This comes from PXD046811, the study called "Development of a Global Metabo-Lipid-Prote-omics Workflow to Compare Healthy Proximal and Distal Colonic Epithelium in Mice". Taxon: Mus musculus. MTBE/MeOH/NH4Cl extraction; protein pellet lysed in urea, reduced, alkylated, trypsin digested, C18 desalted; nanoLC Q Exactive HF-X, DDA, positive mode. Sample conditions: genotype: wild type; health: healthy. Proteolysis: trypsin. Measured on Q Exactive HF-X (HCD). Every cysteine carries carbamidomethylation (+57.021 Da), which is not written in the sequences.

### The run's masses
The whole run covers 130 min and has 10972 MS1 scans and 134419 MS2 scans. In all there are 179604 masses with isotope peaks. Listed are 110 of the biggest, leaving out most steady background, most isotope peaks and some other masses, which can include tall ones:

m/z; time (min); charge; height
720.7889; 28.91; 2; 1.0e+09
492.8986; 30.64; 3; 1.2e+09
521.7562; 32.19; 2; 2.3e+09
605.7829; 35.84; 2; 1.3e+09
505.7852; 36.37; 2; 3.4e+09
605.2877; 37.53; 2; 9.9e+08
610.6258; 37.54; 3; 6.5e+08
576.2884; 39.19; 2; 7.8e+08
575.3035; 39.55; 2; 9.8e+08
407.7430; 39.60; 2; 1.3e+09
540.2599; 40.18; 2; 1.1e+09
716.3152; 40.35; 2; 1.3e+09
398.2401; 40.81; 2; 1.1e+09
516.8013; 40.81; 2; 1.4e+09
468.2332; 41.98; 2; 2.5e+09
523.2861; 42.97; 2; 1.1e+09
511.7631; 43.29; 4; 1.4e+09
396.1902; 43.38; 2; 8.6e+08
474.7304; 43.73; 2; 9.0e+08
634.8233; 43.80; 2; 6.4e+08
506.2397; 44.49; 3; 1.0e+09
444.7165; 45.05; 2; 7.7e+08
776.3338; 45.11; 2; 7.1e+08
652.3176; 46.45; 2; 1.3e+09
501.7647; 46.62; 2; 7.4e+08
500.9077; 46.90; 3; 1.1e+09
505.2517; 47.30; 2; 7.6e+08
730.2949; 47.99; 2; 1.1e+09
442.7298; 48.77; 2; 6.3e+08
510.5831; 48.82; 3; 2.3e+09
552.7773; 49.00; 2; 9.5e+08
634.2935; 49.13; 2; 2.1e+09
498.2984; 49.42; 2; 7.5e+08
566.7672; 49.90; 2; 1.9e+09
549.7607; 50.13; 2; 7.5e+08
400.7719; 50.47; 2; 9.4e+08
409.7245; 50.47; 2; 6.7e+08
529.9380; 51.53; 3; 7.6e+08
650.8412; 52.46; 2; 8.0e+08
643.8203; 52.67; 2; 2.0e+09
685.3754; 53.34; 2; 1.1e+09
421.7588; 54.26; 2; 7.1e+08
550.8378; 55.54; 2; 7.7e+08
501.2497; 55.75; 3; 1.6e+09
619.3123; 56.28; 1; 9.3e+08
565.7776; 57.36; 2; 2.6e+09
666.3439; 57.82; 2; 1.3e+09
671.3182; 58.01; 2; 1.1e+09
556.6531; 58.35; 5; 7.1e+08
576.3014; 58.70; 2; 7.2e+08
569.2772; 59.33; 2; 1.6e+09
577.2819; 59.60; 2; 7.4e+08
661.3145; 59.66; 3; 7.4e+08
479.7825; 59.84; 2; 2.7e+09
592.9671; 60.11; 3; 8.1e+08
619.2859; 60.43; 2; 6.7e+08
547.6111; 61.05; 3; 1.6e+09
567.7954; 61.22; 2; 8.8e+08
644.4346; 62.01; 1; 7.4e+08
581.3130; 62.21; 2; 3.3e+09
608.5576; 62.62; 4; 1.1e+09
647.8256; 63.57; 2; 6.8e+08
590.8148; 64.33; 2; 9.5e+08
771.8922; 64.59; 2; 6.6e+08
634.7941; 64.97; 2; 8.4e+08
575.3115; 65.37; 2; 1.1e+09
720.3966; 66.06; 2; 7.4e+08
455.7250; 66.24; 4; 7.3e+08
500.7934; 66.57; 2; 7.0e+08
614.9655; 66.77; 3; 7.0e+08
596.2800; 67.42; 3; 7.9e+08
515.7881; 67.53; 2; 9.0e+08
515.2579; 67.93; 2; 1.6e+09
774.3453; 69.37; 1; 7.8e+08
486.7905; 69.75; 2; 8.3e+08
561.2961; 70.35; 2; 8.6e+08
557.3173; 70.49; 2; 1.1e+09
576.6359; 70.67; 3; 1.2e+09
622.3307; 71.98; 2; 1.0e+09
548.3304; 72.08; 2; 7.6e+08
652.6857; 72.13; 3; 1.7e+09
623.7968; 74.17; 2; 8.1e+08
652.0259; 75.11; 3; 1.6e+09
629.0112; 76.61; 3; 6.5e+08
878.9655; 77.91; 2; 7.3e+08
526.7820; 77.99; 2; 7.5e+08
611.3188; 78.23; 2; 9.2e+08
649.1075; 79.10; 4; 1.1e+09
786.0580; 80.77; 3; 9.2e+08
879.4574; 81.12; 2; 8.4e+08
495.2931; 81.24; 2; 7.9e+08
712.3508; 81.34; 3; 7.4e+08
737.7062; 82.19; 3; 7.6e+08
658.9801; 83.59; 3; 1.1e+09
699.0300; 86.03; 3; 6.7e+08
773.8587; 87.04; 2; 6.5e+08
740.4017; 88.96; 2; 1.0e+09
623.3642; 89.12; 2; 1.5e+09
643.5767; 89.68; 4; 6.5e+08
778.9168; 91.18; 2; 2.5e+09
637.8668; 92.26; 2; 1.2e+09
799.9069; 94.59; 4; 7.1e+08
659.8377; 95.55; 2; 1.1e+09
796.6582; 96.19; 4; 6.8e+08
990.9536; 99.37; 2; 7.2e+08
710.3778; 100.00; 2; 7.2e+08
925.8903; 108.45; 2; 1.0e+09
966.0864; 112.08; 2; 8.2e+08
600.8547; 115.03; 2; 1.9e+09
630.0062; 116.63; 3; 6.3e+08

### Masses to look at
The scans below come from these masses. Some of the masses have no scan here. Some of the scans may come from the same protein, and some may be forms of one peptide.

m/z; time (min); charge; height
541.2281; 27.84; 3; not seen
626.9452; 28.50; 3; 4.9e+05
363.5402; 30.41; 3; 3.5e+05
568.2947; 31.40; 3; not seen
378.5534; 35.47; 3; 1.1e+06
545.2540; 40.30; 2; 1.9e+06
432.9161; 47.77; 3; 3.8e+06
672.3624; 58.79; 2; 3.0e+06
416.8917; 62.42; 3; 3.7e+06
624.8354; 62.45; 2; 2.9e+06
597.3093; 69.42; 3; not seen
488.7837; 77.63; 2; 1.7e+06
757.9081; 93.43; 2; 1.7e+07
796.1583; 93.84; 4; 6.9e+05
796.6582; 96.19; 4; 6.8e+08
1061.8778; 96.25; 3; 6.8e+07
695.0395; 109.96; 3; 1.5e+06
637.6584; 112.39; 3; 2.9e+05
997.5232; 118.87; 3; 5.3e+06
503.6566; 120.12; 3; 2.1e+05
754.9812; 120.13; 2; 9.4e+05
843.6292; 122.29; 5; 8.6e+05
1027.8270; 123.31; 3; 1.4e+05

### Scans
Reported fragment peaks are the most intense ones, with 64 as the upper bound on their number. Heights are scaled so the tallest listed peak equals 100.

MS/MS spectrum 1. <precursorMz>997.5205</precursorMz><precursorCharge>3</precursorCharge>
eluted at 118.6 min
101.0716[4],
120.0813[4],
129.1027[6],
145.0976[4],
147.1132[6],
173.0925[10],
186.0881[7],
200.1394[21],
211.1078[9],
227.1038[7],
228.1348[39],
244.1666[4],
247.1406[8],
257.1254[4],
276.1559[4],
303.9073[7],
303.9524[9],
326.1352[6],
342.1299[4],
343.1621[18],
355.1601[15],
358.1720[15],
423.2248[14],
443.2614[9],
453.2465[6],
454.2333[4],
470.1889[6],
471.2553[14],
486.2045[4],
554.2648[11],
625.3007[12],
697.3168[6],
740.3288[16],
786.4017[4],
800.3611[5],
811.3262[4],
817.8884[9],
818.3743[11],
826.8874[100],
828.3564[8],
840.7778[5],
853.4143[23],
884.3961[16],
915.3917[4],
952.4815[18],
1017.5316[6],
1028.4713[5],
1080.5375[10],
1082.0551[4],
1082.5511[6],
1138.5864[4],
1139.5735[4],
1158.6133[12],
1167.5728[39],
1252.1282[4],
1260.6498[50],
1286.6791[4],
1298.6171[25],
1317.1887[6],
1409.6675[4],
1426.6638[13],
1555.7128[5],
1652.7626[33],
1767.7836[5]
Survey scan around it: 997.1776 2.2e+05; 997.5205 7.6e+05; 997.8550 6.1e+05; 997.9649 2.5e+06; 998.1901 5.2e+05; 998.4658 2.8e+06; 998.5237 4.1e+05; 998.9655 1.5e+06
Interpretation: TAGQLPFLEGEIFDSVKPGLSAFVDQPK
Match confidence: 90%
Assigned peaks: 101.0716 is imm(Q), 120.0813 is imm(F), 129.1027 is y1-H2O+, 145.0976 is a2+, 147.1132 is y1+, 173.0925 is b2+, 244.1666 is y2+, 257.1254 is AGQ internal, 358.1720 is b4+, 443.2614 is a5+, 453.2465 is b5-H2O+, 454.2333 is b5-NH3+, 471.2553 is b5+, 786.4017 is y7-H2O+, 1017.5316 is y19++, 1082.0551 is y20++, 1082.5511 is y20++ M+1, 1138.5864 is y21++, 1158.6133 is y11+, 1252.1282 is y23-NH3++, 1260.6498 is y23++, 1317.1887 is y24++
Looks chimeric with: NLDPEQMSQVLDAMFEK/2 at m/z 997.96, with 228.1348 is b2+, 276.1559 is y2+, 343.1621 is b3+, 423.2248 is y3+, 554.2648 is y4+, 625.3007 is y5+, 697.3168 is b6+, 740.3288 is y6+, 828.3564 is b7+, 853.4143 is y7+, 915.3917 is b8+, 952.4815 is y8+, 1080.5375 is y9+, 1167.5728 is y10+, 1298.6171 is y11+, 1426.6638 is y12+, 1555.7128 is y13+, 1652.7626 is y14+, 1767.7836 is y15+

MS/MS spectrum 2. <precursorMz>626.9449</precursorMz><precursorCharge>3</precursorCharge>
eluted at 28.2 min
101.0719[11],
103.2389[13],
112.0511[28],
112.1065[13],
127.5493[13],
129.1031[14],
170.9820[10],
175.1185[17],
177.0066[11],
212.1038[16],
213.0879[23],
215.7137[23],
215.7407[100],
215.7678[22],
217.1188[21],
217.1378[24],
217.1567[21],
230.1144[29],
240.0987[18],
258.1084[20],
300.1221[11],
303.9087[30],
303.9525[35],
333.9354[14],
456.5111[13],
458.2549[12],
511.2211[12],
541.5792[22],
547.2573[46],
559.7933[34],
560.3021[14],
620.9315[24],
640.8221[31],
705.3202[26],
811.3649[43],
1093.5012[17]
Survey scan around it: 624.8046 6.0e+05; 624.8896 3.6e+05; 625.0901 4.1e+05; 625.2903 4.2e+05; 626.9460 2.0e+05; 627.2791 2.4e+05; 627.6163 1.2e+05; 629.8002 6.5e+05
Interpretation: QEPDSAGTPGPHEASQDR
Match confidence: 60%
Assigned peaks: 101.0719 is a1+, 175.1185 is y1+, 230.1144 is a2+, 240.0987 is b2-H2O+, 258.1084 is b2+, 547.2573 is y10++, 620.9315 is prec-H2O+++, 705.3202 is y6+, 811.3649 is y16++, 1093.5012 is y10+

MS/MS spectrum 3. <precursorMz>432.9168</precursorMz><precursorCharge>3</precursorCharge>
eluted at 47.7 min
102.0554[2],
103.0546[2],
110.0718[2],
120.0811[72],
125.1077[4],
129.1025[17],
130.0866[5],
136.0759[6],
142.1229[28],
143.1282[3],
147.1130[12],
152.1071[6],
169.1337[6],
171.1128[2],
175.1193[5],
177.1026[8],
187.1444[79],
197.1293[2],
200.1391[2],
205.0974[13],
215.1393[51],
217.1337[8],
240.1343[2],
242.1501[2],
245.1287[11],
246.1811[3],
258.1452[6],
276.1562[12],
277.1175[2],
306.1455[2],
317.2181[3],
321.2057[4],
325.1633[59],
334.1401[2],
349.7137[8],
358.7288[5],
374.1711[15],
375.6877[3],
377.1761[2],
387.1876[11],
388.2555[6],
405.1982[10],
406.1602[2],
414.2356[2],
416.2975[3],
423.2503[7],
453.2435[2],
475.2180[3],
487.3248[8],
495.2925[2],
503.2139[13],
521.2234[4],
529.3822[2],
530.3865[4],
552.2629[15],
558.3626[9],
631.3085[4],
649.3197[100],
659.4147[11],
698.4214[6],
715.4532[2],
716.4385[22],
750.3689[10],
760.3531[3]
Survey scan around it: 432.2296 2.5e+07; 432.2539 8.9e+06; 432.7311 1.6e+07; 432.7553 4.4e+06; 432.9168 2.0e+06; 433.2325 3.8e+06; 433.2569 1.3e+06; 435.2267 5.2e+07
Interpretation: LKVAQFDYGKK
Match confidence: 50%
Assigned peaks: 120.0811 is imm(F), 129.1025 is y1-H2O+, 130.0866 is y1-NH3+, 136.0759 is imm(Y), 147.1130 is y1+, 495.2925 is y4+

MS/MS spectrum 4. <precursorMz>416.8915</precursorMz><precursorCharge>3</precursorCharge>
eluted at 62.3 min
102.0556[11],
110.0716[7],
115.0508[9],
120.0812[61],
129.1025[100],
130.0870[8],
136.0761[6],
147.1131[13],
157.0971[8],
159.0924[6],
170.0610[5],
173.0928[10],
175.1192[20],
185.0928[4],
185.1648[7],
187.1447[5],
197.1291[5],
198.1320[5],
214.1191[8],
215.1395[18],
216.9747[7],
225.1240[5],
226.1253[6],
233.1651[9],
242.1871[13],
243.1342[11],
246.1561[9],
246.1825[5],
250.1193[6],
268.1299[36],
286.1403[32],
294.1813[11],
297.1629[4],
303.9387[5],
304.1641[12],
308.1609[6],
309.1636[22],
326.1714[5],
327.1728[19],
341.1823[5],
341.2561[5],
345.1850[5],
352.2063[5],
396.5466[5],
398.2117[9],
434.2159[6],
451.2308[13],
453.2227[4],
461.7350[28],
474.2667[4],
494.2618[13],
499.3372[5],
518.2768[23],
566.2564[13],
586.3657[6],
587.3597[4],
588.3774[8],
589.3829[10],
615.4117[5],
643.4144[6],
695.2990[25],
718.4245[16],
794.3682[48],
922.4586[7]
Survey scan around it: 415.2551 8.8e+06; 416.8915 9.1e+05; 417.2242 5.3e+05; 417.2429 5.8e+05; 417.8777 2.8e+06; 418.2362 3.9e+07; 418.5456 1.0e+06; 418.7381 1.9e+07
Interpretation: GGVLKVEDFER
Match confidence: 99%
Assigned peaks: 102.0556 is imm(E), 115.0508 is b2+, 120.0812 is imm(F), 175.1192 is y1+, 214.1191 is b3+, 304.1641 is y2+, 341.2561 is VLK internal, 451.2308 is y3+, 453.2227 is y7-NH3++, 461.7350 is y7++, 518.2768 is y8++, 566.2564 is y4+, 695.2990 is y5+, 794.3682 is y6+, 922.4586 is y7+

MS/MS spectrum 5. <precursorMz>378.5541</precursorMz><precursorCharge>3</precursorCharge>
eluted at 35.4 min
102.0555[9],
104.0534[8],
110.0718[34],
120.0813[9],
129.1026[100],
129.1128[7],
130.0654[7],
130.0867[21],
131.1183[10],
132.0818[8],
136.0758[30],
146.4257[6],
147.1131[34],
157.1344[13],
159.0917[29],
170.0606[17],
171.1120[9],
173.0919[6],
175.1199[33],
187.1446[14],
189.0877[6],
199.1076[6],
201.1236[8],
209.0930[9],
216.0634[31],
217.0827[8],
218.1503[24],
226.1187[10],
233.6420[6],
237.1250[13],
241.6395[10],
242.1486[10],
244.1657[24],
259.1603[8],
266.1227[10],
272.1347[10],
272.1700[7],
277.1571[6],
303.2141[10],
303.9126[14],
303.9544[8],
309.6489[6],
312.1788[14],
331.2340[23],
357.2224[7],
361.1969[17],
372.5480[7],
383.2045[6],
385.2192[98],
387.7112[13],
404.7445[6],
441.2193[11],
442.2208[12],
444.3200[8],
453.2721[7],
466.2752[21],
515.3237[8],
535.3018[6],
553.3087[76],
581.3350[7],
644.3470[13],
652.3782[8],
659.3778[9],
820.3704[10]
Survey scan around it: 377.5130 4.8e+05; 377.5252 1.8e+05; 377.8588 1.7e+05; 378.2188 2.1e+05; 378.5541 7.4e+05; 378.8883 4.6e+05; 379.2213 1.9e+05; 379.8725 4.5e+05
Interpretation: DRIPVSYKR
Match confidence: 99%
Assigned peaks: 129.1128 is imm(R), 136.0758 is imm(Y), 175.1199 is y1+, 233.6420 is y3++, 241.6395 is b4++, 272.1347 is b2+, 277.1571 is y4++, 303.2141 is y2+, 357.2224 is a3+, 372.5480 is prec-H2O+++, 385.2192 is b3+, 466.2752 is y3+, 535.3018 is y4-H2O+, 553.3087 is y4+, 581.3350 is b5+, 652.3782 is y5+

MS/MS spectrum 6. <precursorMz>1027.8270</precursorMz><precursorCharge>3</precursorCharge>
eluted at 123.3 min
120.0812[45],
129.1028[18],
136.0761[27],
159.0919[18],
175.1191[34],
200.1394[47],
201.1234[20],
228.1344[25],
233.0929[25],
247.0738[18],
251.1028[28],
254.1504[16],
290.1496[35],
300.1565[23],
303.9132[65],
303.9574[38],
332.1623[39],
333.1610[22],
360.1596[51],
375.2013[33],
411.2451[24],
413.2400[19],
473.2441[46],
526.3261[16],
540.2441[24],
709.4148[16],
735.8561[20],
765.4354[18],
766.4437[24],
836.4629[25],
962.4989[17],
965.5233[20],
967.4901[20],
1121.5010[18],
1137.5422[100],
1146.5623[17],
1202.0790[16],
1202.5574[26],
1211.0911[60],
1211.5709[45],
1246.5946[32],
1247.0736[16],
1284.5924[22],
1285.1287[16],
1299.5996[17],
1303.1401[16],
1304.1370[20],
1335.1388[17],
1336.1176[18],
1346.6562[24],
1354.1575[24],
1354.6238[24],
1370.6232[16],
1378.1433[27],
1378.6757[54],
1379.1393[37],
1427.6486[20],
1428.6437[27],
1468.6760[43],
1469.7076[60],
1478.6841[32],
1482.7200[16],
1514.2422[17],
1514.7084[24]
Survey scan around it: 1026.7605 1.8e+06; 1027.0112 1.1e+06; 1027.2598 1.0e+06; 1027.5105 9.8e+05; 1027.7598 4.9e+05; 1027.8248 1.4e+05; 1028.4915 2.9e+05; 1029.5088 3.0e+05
Interpretation: NLFSQAFPEDSDNRDVIEDTLGCLLGR
Match confidence: 60%
Assigned peaks: 120.0812 is imm(F), 175.1191 is y1+, 200.1394 is a2+, 228.1344 is b2+, 375.2013 is b3+, 1137.5422 is y20++, 1202.0790 is y21-H2O++, 1202.5574 is y21-NH3++, 1211.0911 is y21++, 1246.5946 is y22++, 1354.1575 is y24++, 1427.6486 is y25++

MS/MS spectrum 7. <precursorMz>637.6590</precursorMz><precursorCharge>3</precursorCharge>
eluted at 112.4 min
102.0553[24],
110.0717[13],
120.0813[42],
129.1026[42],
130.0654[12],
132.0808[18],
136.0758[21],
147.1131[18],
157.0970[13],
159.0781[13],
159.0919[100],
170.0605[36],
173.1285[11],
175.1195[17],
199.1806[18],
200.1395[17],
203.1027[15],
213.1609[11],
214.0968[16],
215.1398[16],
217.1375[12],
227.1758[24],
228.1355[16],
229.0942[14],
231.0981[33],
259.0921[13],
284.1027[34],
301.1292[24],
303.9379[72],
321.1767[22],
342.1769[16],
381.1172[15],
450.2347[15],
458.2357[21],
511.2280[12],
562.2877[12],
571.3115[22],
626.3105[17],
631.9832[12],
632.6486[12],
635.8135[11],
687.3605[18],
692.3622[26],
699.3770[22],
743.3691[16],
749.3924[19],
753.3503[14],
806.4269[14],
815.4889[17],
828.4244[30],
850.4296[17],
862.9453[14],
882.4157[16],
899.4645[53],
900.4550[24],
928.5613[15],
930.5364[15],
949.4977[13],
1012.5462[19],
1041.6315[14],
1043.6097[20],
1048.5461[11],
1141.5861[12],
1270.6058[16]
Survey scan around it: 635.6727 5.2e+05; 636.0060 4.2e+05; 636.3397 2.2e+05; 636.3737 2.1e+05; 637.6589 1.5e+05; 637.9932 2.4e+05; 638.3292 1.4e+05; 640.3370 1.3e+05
Interpretation: WNNLLEEIAEQLHSSK
Match confidence: 99%
Assigned peaks: 102.0553 is imm(E), 110.0717 is imm(H), 129.1026 is y1-H2O+, 147.1131 is y1+, 159.0919 is imm(W), 199.1806 is LL-CO internal, 200.1395 is NL-CO internal, 227.1758 is LL internal, 228.1355 is NL internal, 229.0942 is NN internal, 231.0981 is EE-CO internal, 259.0921 is EE internal, 284.1027 is b2-NH3+, 301.1292 is b2+, 321.1767 is y3+, 342.1769 is NNL internal, 450.2347 is y8++, 458.2357 is y4+, 511.2280 is b4-NH3+, 562.2877 is y10-H2O++, 571.3115 is y5+, 631.9832 is prec-NH3+++, 635.8135 is y11++, 692.3622 is y12++, 699.3770 is y6+, 753.3503 is b6-NH3+, 828.4244 is y7+, 862.9453 is y15++, 882.4157 is b7-NH3+, 899.4645 is y8+, 1012.5462 is y9+, 1141.5861 is y10+, 1270.6058 is y11+

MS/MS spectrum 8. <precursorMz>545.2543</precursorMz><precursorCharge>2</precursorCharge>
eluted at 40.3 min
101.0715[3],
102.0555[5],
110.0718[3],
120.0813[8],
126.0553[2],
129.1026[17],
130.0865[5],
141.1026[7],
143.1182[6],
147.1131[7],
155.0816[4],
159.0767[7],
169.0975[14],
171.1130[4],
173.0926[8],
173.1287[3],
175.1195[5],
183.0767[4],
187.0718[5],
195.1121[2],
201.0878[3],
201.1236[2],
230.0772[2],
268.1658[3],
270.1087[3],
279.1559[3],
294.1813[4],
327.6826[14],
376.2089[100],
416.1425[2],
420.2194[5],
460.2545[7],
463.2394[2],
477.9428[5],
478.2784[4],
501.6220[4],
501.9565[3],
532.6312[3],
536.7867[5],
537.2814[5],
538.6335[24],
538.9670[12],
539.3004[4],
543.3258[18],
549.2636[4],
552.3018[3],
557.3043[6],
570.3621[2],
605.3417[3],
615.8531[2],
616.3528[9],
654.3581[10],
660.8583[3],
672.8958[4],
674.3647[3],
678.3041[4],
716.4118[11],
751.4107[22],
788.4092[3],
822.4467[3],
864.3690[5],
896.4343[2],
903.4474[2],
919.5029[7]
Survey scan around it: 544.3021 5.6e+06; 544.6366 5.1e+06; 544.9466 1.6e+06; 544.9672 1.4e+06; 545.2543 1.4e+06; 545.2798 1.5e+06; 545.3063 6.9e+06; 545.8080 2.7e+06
Interpretation: EGDPDTLSQK
Match confidence: 90%
Assigned peaks: 101.0715 is imm(Q), 102.0555 is a1+, 129.1026 is y1-H2O+, 130.0865 is y1-NH3+, 147.1131 is y1+, 159.0767 is a2+, 187.0718 is b2+, 788.4092 is y7+, 903.4474 is y8+
Looks chimeric with: GKLATVAQGEEESASR/3 at m/z 544.95, with 175.1195 is y1+, 420.2194 is y4+, 549.2636 is y5+, 570.3621 is b6+, 678.3041 is y6+, 864.3690 is y8+

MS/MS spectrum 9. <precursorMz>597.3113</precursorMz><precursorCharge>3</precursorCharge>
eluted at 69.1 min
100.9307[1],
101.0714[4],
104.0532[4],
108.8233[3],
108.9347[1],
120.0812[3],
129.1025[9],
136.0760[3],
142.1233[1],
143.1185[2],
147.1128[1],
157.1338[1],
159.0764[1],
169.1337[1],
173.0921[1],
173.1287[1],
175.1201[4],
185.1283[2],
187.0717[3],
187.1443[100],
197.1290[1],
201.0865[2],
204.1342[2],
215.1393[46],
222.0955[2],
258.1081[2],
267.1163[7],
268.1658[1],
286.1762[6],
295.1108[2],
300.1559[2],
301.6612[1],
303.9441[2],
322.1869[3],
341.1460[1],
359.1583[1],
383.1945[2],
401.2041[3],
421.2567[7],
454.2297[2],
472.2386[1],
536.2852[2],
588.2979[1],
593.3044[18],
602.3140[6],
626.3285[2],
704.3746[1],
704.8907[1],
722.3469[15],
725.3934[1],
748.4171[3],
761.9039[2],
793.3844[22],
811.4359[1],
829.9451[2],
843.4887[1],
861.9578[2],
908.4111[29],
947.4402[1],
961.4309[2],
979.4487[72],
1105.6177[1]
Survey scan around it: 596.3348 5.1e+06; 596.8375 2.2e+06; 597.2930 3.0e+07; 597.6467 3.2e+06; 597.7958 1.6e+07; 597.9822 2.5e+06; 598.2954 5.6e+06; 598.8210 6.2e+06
Interpretation: MYFDKYVLKPATEGK
Match confidence: 90%
Assigned peaks: 104.0532 is imm(M), 120.0812 is imm(F), 129.1025 is y1-H2O+, 136.0760 is imm(Y), 147.1128 is y1+, 204.1342 is y2+, 267.1163 is a2+, 295.1108 is b2+, 301.6612 is y6++, 602.3140 is y6+, 748.4171 is y13++, 829.9451 is y14++, 843.4887 is y8+, 947.4402 is b7+, 1105.6177 is y10+
Looks chimeric with: TLADAEGDVFR/2 at m/z 597.29, with 175.1201 is y1+, 215.1393 is b2+, 286.1762 is b3+, 322.1869 is y2+, 401.2041 is b4+, 421.2567 is y3+, 472.2386 is b5+, 536.2852 is y4+, 593.3044 is y5+, 722.3469 is y6+, 793.3844 is y7+, 908.4111 is y8+, 979.4487 is y9+

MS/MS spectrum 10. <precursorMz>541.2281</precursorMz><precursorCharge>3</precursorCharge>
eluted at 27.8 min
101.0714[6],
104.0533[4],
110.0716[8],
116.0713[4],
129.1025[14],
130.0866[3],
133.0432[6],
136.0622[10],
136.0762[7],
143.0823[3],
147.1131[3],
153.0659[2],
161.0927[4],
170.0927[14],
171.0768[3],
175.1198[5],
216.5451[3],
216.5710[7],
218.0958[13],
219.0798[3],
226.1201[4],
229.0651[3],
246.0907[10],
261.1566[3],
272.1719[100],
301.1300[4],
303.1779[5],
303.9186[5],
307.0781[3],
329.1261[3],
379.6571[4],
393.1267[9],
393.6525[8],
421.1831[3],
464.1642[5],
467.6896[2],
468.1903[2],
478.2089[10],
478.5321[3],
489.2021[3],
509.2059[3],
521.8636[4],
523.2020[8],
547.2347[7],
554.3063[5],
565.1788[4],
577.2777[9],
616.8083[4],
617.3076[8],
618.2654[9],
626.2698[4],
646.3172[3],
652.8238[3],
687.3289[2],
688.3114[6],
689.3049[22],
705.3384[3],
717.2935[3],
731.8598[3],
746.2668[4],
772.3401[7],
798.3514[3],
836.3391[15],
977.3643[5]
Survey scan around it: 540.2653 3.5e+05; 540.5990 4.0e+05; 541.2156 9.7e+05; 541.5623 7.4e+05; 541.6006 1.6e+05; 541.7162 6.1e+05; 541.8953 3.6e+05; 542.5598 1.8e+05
Interpretation: STHYHCMQVGCNK
Match confidence: 99%
Assigned peaks: 101.0714 is imm(Q), 104.0533 is imm(M), 110.0716 is imm(H), 129.1025 is y1-H2O+, 130.0866 is y1-NH3+, 133.0432 is imm(C(cam)), 136.0762 is imm(Y), 147.1131 is y1+, 161.0927 is a2+, 171.0768 is b2-H2O+, 261.1566 is y2+, 393.6525 is b6++, 421.1831 is y3+, 478.2089 is y4+, 478.5321 is y11+++, 489.2021 is b4+, 523.2020 is b8++, 577.2777 is y5+, 626.2698 is b5+, 688.3114 is y6-NH3+, 705.3384 is y6+, 717.2935 is y11++
Looks chimeric with: NMM(ox)AACDPR/2 at m/z 541.22, with 175.1198 is y1+, 246.0907 is b2+, 272.1719 is y2+, 393.1267 is b3+, 464.1642 is b4+, 547.2347 is y4+, 618.2654 is y5+, 689.3049 is y6+, 836.3391 is y7+

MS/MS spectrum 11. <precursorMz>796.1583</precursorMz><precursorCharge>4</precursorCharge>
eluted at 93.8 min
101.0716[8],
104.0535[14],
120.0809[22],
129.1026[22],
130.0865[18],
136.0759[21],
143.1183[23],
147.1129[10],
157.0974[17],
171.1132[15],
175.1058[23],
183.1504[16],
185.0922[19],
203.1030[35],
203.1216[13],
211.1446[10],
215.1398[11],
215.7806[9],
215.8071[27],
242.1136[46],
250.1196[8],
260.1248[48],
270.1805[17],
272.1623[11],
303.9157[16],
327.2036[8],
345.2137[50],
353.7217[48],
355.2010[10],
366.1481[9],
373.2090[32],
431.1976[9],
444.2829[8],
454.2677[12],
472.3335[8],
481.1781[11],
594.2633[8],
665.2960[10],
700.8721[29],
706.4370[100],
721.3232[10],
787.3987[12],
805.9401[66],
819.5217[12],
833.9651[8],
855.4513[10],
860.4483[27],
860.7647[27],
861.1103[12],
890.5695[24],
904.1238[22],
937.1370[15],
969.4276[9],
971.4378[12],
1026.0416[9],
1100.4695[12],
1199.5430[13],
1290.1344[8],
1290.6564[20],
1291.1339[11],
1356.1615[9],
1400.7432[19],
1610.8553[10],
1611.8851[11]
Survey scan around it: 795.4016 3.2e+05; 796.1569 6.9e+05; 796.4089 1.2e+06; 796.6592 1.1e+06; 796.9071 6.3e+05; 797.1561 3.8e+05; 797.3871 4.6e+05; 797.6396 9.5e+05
Interpretation: no peptide assigned

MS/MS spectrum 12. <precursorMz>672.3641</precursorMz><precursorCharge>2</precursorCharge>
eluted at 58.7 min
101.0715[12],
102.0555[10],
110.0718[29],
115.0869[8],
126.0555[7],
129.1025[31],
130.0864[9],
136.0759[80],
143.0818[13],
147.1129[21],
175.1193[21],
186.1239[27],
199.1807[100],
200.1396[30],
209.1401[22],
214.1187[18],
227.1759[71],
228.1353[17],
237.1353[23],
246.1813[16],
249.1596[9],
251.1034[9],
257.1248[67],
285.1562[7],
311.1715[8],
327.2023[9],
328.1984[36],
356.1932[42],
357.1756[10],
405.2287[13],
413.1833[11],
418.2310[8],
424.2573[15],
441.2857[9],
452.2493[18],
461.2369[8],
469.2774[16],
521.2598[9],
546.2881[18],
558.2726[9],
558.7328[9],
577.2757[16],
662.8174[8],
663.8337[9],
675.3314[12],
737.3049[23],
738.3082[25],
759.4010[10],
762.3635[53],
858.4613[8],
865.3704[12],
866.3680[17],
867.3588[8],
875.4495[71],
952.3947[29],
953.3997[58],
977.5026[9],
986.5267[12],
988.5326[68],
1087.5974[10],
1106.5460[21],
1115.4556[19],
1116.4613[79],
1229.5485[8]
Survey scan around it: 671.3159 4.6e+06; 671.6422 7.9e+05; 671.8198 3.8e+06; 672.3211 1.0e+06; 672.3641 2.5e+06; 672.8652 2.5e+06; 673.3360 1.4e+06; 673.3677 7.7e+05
Interpretation: AANVLLSEQGDVK
Match confidence: 99%
Assigned peaks: 101.0715 is imm(Q), 102.0555 is imm(E), 115.0869 is a2+, 129.1025 is y1-H2O+, 130.0864 is y1-NH3+, 143.0818 is b2+, 147.1129 is y1+, 246.1813 is y2+, 257.1248 is b3+, 285.1562 is ANV internal, 327.2023 is NVL internal, 328.1984 is a4+, 356.1932 is b4+, 418.2310 is y4+, 441.2857 is a5+, 452.2493 is b5-NH3+, 469.2774 is b5+, 546.2881 is y5+, 675.3314 is y6+, 762.3635 is y7+, 875.4495 is y8+, 988.5326 is y9+, 1087.5974 is y10+
Looks chimeric with: ILYSQCGDVMR/2 at m/z 671.32, with 175.1193 is y1+, 227.1759 is b2+, 405.2287 is y3+, 577.2757 is y5+, 737.3049 is y6+, 865.3704 is y7+, 952.3947 is y8+, 1115.4556 is y9+

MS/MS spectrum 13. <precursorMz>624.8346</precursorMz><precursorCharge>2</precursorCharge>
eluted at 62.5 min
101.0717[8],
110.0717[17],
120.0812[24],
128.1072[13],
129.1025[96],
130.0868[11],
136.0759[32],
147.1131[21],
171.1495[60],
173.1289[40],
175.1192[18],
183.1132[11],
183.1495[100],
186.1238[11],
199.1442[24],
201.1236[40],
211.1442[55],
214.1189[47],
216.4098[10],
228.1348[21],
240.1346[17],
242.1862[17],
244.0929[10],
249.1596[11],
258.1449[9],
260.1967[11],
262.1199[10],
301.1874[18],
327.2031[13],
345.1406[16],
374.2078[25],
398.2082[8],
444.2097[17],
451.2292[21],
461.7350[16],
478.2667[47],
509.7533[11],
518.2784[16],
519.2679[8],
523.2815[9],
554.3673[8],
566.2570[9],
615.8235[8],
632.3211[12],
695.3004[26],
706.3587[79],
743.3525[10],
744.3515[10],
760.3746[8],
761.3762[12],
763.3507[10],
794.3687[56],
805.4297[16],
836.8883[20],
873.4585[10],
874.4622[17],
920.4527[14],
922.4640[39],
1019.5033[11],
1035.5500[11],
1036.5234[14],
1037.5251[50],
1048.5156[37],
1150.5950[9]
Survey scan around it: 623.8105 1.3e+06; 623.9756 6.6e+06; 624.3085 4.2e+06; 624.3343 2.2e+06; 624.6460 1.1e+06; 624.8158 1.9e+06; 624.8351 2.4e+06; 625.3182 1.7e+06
Same neutral mass as scan 4, at another charge and at about the same time. Recurring here: scan 4's y1+, y3+, y4+, y5+, y6+, y7+, y7++ and y8++.
Interpretation: GGVLKVEDFER
Match confidence: 99%
Assigned peaks: 120.0812 is imm(F), 175.1192 is y1+, 186.1238 is a3+, 214.1189 is b3+, 327.2031 is b4+, 451.2292 is y3+, 461.7350 is y7++, 518.2784 is y8++, 554.3673 is b6+, 566.2570 is y4+, 615.8235 is prec-H2O++, 695.3004 is y5+, 794.3687 is y6+, 922.4640 is y7+, 1035.5500 is y8+
Looks chimeric with: VTGADVPMPYAK/2 at m/z 624.82, with 147.1131 is y1+, 201.1236 is b2+, 258.1449 is b3+, 444.2097 is b5+, 478.2667 is y4+, 706.3587 is y6+, 805.4297 is y7+, 920.4527 is y8+, 1048.5156 is y10+

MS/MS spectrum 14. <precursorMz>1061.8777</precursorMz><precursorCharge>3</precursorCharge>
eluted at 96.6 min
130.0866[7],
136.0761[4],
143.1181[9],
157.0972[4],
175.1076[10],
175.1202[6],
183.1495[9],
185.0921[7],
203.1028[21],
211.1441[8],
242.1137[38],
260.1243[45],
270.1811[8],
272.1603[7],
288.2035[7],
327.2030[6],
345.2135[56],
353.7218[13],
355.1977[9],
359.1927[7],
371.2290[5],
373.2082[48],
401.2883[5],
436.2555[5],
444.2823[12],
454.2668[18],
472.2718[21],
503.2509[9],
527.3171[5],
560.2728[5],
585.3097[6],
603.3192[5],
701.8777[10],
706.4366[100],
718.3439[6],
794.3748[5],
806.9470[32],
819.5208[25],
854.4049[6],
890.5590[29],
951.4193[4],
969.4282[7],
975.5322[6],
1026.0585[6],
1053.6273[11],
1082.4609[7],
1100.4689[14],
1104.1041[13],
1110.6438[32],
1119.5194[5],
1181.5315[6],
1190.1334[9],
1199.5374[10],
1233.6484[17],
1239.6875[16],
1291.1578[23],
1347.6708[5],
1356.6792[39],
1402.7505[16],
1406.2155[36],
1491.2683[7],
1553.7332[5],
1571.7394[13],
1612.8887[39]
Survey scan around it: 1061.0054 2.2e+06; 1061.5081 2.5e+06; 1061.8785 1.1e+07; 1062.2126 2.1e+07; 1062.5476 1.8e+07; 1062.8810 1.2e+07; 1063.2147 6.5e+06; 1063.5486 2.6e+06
Interpretation: TTGIVMDSGDGVTHTVPIYEGYALPHAILR
Match confidence: 99%
Assigned peaks: 136.0761 is imm(Y), 157.0972 is GV internal, 175.1076 is a2+, 175.1202 is y1+, 183.1495 is PI-CO internal, 185.0921 is b2-H2O+, 203.1028 is b2+, 211.1441 is PI internal, 242.1137 is b3-H2O+, 260.1243 is b3+, 270.1811 is GIV internal, 272.1603 is TGI internal, 288.2035 is y2+, 345.2135 is a4+, 353.7218 is y6++, 355.1977 is b4-H2O+, 371.2290 is TGIV internal, 373.2082 is b4+, 401.2883 is y3+, 454.2668 is b5-H2O+, 503.2509 is PIYE internal, 527.3171 is y9++, 560.2728 is PIYEG internal, 585.3097 is b6-H2O+, 603.3192 is b6+, 701.8777 is y12++, 706.4366 is y6+, 718.3439 is b7+, 806.9470 is y14++, 819.5208 is y7+, 890.5590 is y8+, 975.5322 is y17++, 1026.0585 is y18++, 1053.6273 is y9+, 1104.1041 is y20++, 1110.6438 is y10+, 1190.1334 is y22++, 1233.6484 is y23++, 1239.6875 is y11+, 1291.1578 is y24++, 1402.7505 is y12+, 1406.2155 is y26++, 1491.2683 is y28++, 1553.7332 is b16-H2O+, 1571.7394 is b16+, 1612.8887 is y14+

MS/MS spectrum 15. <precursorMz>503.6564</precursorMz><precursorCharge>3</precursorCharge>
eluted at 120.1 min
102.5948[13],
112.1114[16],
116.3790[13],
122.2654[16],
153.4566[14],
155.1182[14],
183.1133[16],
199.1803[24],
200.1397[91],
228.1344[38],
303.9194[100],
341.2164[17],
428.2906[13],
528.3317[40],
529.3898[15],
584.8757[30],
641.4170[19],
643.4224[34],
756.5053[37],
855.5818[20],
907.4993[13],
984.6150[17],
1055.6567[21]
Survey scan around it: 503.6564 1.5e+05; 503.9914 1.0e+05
Interpretation: NLLLAEVINIIKR
Match confidence: 99%
Assigned peaks: 200.1397 is a2+, 228.1344 is b2+, 341.2164 is b3+, 428.2906 is y7++, 528.3317 is y9++, 529.3898 is y4+, 584.8757 is y10++, 641.4170 is y11++, 643.4224 is y5+, 756.5053 is y6+, 855.5818 is y7+, 984.6150 is y8+, 1055.6567 is y9+

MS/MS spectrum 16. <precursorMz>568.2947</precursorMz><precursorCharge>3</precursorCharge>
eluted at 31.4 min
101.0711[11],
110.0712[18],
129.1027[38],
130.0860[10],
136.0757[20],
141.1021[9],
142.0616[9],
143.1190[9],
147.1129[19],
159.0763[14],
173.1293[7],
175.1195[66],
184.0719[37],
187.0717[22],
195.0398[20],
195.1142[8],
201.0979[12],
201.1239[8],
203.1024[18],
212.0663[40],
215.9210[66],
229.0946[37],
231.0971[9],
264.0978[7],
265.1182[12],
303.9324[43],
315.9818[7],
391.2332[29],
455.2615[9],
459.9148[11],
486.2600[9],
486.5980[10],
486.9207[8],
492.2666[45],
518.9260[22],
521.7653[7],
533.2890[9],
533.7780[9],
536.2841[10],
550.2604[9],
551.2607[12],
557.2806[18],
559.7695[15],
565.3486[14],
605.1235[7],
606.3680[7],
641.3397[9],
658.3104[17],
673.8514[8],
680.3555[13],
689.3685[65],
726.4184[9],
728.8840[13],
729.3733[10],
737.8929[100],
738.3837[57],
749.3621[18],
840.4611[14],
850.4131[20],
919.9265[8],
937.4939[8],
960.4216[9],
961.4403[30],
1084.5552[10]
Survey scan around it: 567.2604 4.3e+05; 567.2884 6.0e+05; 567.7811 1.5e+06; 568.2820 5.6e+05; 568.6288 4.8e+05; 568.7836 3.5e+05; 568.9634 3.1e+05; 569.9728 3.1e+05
Interpretation: NNPPTLEGHHSKPFK
Match confidence: 99%
Assigned peaks: 110.0712 is imm(H), 129.1027 is y1-H2O+, 130.0860 is y1-NH3+, 147.1129 is y1+, 201.0979 is a2+, 212.0663 is b2-NH3+, 229.0946 is b2+, 391.2332 is y3+, 459.9148 is y12+++, 492.2666 is y13+++, 533.7780 is y9++, 606.3680 is y5+, 680.3555 is y12-H2O++, 689.3685 is y12++, 728.8840 is y13-H2O++, 729.3733 is y13-NH3++, 737.8929 is y13++, 937.4939 is y8+

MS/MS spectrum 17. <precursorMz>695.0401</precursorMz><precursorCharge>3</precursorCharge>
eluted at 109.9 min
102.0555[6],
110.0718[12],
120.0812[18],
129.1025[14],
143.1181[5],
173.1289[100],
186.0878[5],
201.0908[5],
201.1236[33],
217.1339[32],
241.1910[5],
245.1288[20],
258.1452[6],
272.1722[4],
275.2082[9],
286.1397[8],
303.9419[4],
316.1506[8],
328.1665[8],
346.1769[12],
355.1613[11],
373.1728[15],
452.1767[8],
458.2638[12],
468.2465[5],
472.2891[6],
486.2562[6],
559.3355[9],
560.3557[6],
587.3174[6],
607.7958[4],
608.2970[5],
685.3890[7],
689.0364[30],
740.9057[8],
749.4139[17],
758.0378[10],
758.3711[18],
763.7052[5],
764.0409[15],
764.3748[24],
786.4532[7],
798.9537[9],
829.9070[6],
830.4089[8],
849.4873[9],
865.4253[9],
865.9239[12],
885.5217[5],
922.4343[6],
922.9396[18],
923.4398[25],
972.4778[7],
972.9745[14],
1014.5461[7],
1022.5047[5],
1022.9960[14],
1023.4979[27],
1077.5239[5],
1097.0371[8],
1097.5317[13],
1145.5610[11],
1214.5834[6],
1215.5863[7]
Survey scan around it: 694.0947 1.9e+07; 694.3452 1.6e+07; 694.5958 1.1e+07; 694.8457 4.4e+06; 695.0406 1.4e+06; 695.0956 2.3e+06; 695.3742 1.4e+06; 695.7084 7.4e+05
Interpretation: QGAETVQELLEVAKDSIPR
Match confidence: 99%
Assigned peaks: 102.0555 is imm(E), 186.0878 is b2+, 272.1722 is y2+, 472.2891 is y4+, 587.3174 is y5+, 685.3890 is y12++, 689.0364 is prec-H2O+++, 740.9057 is y13-NH3++, 749.4139 is y13++, 786.4532 is y7+, 798.9537 is y14++, 849.4873 is y15++, 885.5217 is y8+
Looks chimeric with: SLDGIPFTVDACGLIHCIEDFHKK/4 at m/z 693.84, with 201.1236 is b2+, 275.2082 is y2+, 316.1506 is b3+, 373.1728 is b4+, 486.2562 is b5+, 559.3355 is y4+

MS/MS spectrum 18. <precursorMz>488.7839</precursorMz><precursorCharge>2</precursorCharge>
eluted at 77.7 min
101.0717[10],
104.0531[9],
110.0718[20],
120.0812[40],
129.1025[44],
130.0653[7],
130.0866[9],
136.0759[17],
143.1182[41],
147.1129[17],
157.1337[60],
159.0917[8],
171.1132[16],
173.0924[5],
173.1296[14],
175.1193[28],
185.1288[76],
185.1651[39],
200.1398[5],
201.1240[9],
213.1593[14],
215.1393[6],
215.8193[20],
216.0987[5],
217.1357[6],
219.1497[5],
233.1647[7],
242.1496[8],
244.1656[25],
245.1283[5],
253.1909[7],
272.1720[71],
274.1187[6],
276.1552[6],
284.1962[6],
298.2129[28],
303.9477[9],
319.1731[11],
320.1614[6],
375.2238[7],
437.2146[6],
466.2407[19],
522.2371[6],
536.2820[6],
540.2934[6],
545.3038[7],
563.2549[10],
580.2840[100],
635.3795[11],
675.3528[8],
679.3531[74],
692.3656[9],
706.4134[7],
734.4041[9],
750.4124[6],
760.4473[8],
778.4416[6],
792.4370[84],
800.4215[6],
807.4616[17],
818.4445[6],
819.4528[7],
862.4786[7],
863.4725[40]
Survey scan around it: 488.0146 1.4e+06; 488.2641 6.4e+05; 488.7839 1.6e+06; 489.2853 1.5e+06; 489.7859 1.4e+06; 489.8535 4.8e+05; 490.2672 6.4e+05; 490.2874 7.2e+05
Interpretation: LALVNFGSR
Match confidence: 99%
Assigned peaks: 120.0812 is imm(F), 157.1337 is a2+, 175.1193 is y1+, 185.1288 is b2+, 185.1651 is LV-CO internal, 213.1593 is LV internal, 284.1962 is ALV internal, 298.2129 is b3+, 319.1731 is y3+, 466.2407 is y4+, 563.2549 is y5-NH3+, 580.2840 is y5+, 679.3531 is y6+, 792.4370 is y7+, 863.4725 is y8+
Looks chimeric with: GITAFIVEK/2 at m/z 489.29, with 147.1129 is y1+, 171.1132 is b2+, 276.1552 is y2+, 375.2238 is y3+, 635.3795 is y5+, 706.4134 is y6+, 807.4616 is y7+

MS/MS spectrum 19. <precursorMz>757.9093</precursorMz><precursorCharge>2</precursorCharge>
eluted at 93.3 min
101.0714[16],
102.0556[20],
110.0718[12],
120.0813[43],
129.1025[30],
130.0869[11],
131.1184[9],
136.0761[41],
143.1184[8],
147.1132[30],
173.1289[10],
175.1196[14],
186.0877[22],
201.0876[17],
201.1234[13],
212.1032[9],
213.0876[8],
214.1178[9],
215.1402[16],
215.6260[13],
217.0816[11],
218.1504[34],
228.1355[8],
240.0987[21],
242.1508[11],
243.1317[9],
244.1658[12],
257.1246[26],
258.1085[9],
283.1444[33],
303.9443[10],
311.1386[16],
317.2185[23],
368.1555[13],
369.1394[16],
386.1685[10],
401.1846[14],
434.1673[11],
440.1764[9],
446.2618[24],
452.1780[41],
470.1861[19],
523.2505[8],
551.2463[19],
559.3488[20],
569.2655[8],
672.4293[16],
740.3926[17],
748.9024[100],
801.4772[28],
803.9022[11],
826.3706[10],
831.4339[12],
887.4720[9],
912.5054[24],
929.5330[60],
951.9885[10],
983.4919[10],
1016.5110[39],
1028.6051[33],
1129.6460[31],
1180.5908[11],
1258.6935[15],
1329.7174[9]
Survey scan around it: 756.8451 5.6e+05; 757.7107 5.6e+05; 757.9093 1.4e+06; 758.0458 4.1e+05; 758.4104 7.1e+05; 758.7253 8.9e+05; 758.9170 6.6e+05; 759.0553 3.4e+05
Interpretation: QGAETVQELLEVAK
Match confidence: 99%
Assigned peaks: 101.0714 is a1+, 102.0556 is imm(E), 129.1025 is y1-H2O+, 130.0869 is y1-NH3+, 147.1132 is y1+, 186.0877 is b2+, 201.0876 is AE internal, 201.1234 is y2-NH3+, 218.1504 is y2+, 228.1355 is VQ internal, 240.0987 is b3-NH3+, 257.1246 is b3+, 258.1085 is QE internal, 317.2185 is y3+, 368.1555 is b4-H2O+, 369.1394 is b4-NH3+, 386.1685 is b4+, 446.2618 is y4+, 470.1861 is b5-NH3+, 559.3488 is y5+, 672.4293 is y6+, 748.9024 is prec-H2O++, 801.4772 is y7+, 912.5054 is y8-NH3+, 929.5330 is y8+, 1028.6051 is y9+, 1129.6460 is y10+, 1180.5908 is b11-H2O+, 1258.6935 is y11+, 1329.7174 is y12+

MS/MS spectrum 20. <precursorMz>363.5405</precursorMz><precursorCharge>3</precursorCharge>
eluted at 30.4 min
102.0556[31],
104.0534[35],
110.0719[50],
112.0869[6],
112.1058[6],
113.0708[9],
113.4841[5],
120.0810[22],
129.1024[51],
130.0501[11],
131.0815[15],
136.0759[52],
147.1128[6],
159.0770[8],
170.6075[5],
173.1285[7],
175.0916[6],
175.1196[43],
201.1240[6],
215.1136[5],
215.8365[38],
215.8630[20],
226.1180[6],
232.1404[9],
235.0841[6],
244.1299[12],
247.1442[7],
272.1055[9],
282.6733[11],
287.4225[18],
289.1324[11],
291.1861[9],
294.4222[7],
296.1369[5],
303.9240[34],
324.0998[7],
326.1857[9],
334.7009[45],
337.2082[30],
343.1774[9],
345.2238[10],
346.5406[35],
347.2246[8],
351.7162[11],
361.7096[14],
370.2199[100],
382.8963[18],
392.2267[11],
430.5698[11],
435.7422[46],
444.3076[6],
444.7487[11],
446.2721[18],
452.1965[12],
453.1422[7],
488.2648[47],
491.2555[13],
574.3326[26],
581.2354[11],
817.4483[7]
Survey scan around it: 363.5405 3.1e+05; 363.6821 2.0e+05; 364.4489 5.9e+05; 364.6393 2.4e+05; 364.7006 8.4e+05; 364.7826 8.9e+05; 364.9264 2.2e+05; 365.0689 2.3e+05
Interpretation: ISADKQTLGR
Match confidence: 99%
Assigned peaks: 112.0869 is imm(R-NH3), 173.1285 is a2+, 175.1196 is y1+, 201.1240 is b2+, 215.1136 is y2-NH3+, 232.1404 is y2+, 345.2238 is y3+, 351.7162 is y6++, 435.7422 is y8-H2O++, 444.7487 is y8++, 446.2721 is y4+, 488.2648 is y9++, 574.3326 is y5+, 817.4483 is y7+

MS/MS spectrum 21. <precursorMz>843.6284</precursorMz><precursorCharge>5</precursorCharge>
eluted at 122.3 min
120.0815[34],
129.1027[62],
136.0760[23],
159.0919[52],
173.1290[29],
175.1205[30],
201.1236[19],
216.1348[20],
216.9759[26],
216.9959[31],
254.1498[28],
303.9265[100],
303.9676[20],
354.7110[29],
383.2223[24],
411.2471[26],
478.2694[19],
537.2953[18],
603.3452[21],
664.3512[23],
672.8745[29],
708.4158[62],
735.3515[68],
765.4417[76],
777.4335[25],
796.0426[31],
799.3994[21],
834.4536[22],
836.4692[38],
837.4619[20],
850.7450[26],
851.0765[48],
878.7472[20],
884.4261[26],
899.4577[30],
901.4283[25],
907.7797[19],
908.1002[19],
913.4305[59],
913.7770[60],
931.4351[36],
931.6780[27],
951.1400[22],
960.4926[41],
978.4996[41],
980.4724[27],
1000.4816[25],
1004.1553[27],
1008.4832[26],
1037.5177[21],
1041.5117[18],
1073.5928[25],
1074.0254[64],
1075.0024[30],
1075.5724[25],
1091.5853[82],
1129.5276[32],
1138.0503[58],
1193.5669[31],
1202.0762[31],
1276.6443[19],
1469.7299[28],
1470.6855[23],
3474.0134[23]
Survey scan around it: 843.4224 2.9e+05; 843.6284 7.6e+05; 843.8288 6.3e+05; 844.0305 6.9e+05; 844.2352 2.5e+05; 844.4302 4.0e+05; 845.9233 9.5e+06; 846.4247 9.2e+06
Interpretation: KYSVWIGGSILASLSTFQQM(ox)WISKQEYDEGGPSIVHR
Match confidence: 90%
Assigned peaks: 120.0815 is imm(F), 136.0760 is imm(Y), 159.0919 is imm(W), 173.1290 is SI-CO internal, 175.1205 is y1+, 201.1236 is SI internal, 216.1348 is SK internal, 354.7110 is y6++, 383.2223 is y7++, 411.2471 is y3+, 478.2694 is b4+, 537.2953 is b10-H2O++, 664.3512 is b5+, 672.8745 is b13-H2O++, 708.4158 is y6+, 765.4417 is y7+, 777.4335 is b6+, 799.3994 is y14-NH3++, 834.4536 is b7+, 851.0765 is y21+++, 899.4577 is y16-NH3++, 913.7770 is y23+++, 960.4926 is b9-H2O+, 978.4996 is b9+, 980.4724 is y25+++, 1004.1553 is y26+++, 1073.5928 is b10-H2O+, 1091.5853 is b10+, 1129.5276 is y19-H2O++, 1193.5669 is y20-H2O++

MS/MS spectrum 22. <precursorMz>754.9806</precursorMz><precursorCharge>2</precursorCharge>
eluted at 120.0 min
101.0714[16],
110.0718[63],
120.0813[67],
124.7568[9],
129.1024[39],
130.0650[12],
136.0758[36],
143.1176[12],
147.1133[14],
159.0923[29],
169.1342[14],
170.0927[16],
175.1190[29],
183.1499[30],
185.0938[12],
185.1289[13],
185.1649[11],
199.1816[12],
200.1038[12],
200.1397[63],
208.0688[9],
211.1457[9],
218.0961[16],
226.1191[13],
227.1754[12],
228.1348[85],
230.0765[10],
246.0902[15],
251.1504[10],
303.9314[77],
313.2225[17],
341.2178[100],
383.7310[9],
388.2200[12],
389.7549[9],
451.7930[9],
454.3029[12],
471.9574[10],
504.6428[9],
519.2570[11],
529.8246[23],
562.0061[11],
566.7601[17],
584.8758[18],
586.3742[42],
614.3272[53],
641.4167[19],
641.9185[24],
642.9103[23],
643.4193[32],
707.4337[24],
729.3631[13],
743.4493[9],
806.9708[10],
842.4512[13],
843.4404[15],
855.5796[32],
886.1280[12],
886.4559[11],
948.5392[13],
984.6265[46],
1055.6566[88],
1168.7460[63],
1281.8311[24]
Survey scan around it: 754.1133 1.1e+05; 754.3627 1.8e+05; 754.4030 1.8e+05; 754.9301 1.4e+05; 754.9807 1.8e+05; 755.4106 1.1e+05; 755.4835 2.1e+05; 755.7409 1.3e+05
Same neutral mass as scan 15, at another charge and at about the same time. The peaks in common include scan 15's b2+, b3+, y5+, y7+, y8+, y9+, y10++ and y11++.
Interpretation: NLLLAEVINIIKR
Match confidence: 99%
Assigned peaks: 175.1190 is y1+, 200.1397 is a2+, 228.1348 is b2+, 313.2225 is a3+, 341.2178 is b3+, 454.3029 is b4+, 584.8758 is y10++, 641.4167 is y11++, 641.9185 is y11++ M+1, 643.4193 is y5+, 855.5796 is y7+, 984.6265 is y8+, 1055.6566 is y9+, 1168.7460 is y10+, 1281.8311 is y11+

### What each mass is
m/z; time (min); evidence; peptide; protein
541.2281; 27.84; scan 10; STHYHCMQVGCNK; Casz1
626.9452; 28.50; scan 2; QEPDSAGTPGPHEASQDR (uncertain); Casz1, if the peptide is right
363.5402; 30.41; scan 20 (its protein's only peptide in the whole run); ISADKQTLGR; C1ra (or a close relative) (rests on one peptide)
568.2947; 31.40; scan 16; NNPPTLEGHHSKPFK; Stk25
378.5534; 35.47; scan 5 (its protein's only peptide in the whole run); DRIPVSYKR; Spg7 (rests on one peptide)
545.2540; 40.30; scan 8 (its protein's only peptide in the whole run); EGDPDTLSQK; Predicted gene 5849 (J3QPE5) (rests on one peptide)
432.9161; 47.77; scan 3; LKVAQFDYGKK (only a guess); Atad3a, if the peptide is right
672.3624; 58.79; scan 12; AANVLLSEQGDVK; Stk25 (or a close relative)
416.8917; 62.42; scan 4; GGVLKVEDFER; Entpd5
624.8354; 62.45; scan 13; GGVLKVEDFER; Entpd5
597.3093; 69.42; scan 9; MYFDKYVLKPATEGK; Atad3a
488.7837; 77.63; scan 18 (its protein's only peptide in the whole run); LALVNFGSR; Gatc (rests on one peptide)
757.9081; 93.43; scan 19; QGAETVQELLEVAK; Entpd5
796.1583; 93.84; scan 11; unknown; -
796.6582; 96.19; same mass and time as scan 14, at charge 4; TTGIVMDSGDGVTHTVPIYEGYALPHAILR; Actb (or a close relative)
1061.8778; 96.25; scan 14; TTGIVMDSGDGVTHTVPIYEGYALPHAILR; Actb (or a close relative)
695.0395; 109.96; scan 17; QGAETVQELLEVAKDSIPR; Entpd5
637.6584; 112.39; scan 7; WNNLLEEIAEQLHSSK; Syne1
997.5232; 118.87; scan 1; TAGQLPFLEGEIFDSVKPGLSAFVDQPK; Entpd5
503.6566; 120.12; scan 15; NLLLAEVINIIKR; Abat
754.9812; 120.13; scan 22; NLLLAEVINIIKR; Abat
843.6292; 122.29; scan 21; KYSVWIGGSILASLSTFQQM(ox)WISKQEYDEGGPSIVHR; a variant or close relative of Actb
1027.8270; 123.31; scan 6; NLFSQAFPEDSDNRDVIEDTLGCLLGR (uncertain); Syne1, if the peptide is right

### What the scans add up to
- Scans 1, 4, 13, 17 and 19: 4 peptides of Ectonucleoside triphosphate diphosphohydrolase 5 (Entpd5, Q9WUZ9). These scans cover residues 70-116 and 346-356 of its 427 residues.
- Scans 12 and 16: 2 peptides of Serine/threonine-protein kinase 25 (Stk25, Q9Z2W1). These scans cover residues 143-155 and 230-244 of its 426 residues. 1 of the peptides could also come from a close relative.
- Scans 14 and 21: 2 peptides of Actin, cytoplasmic 1 (Actb, P60710) or of its close relatives.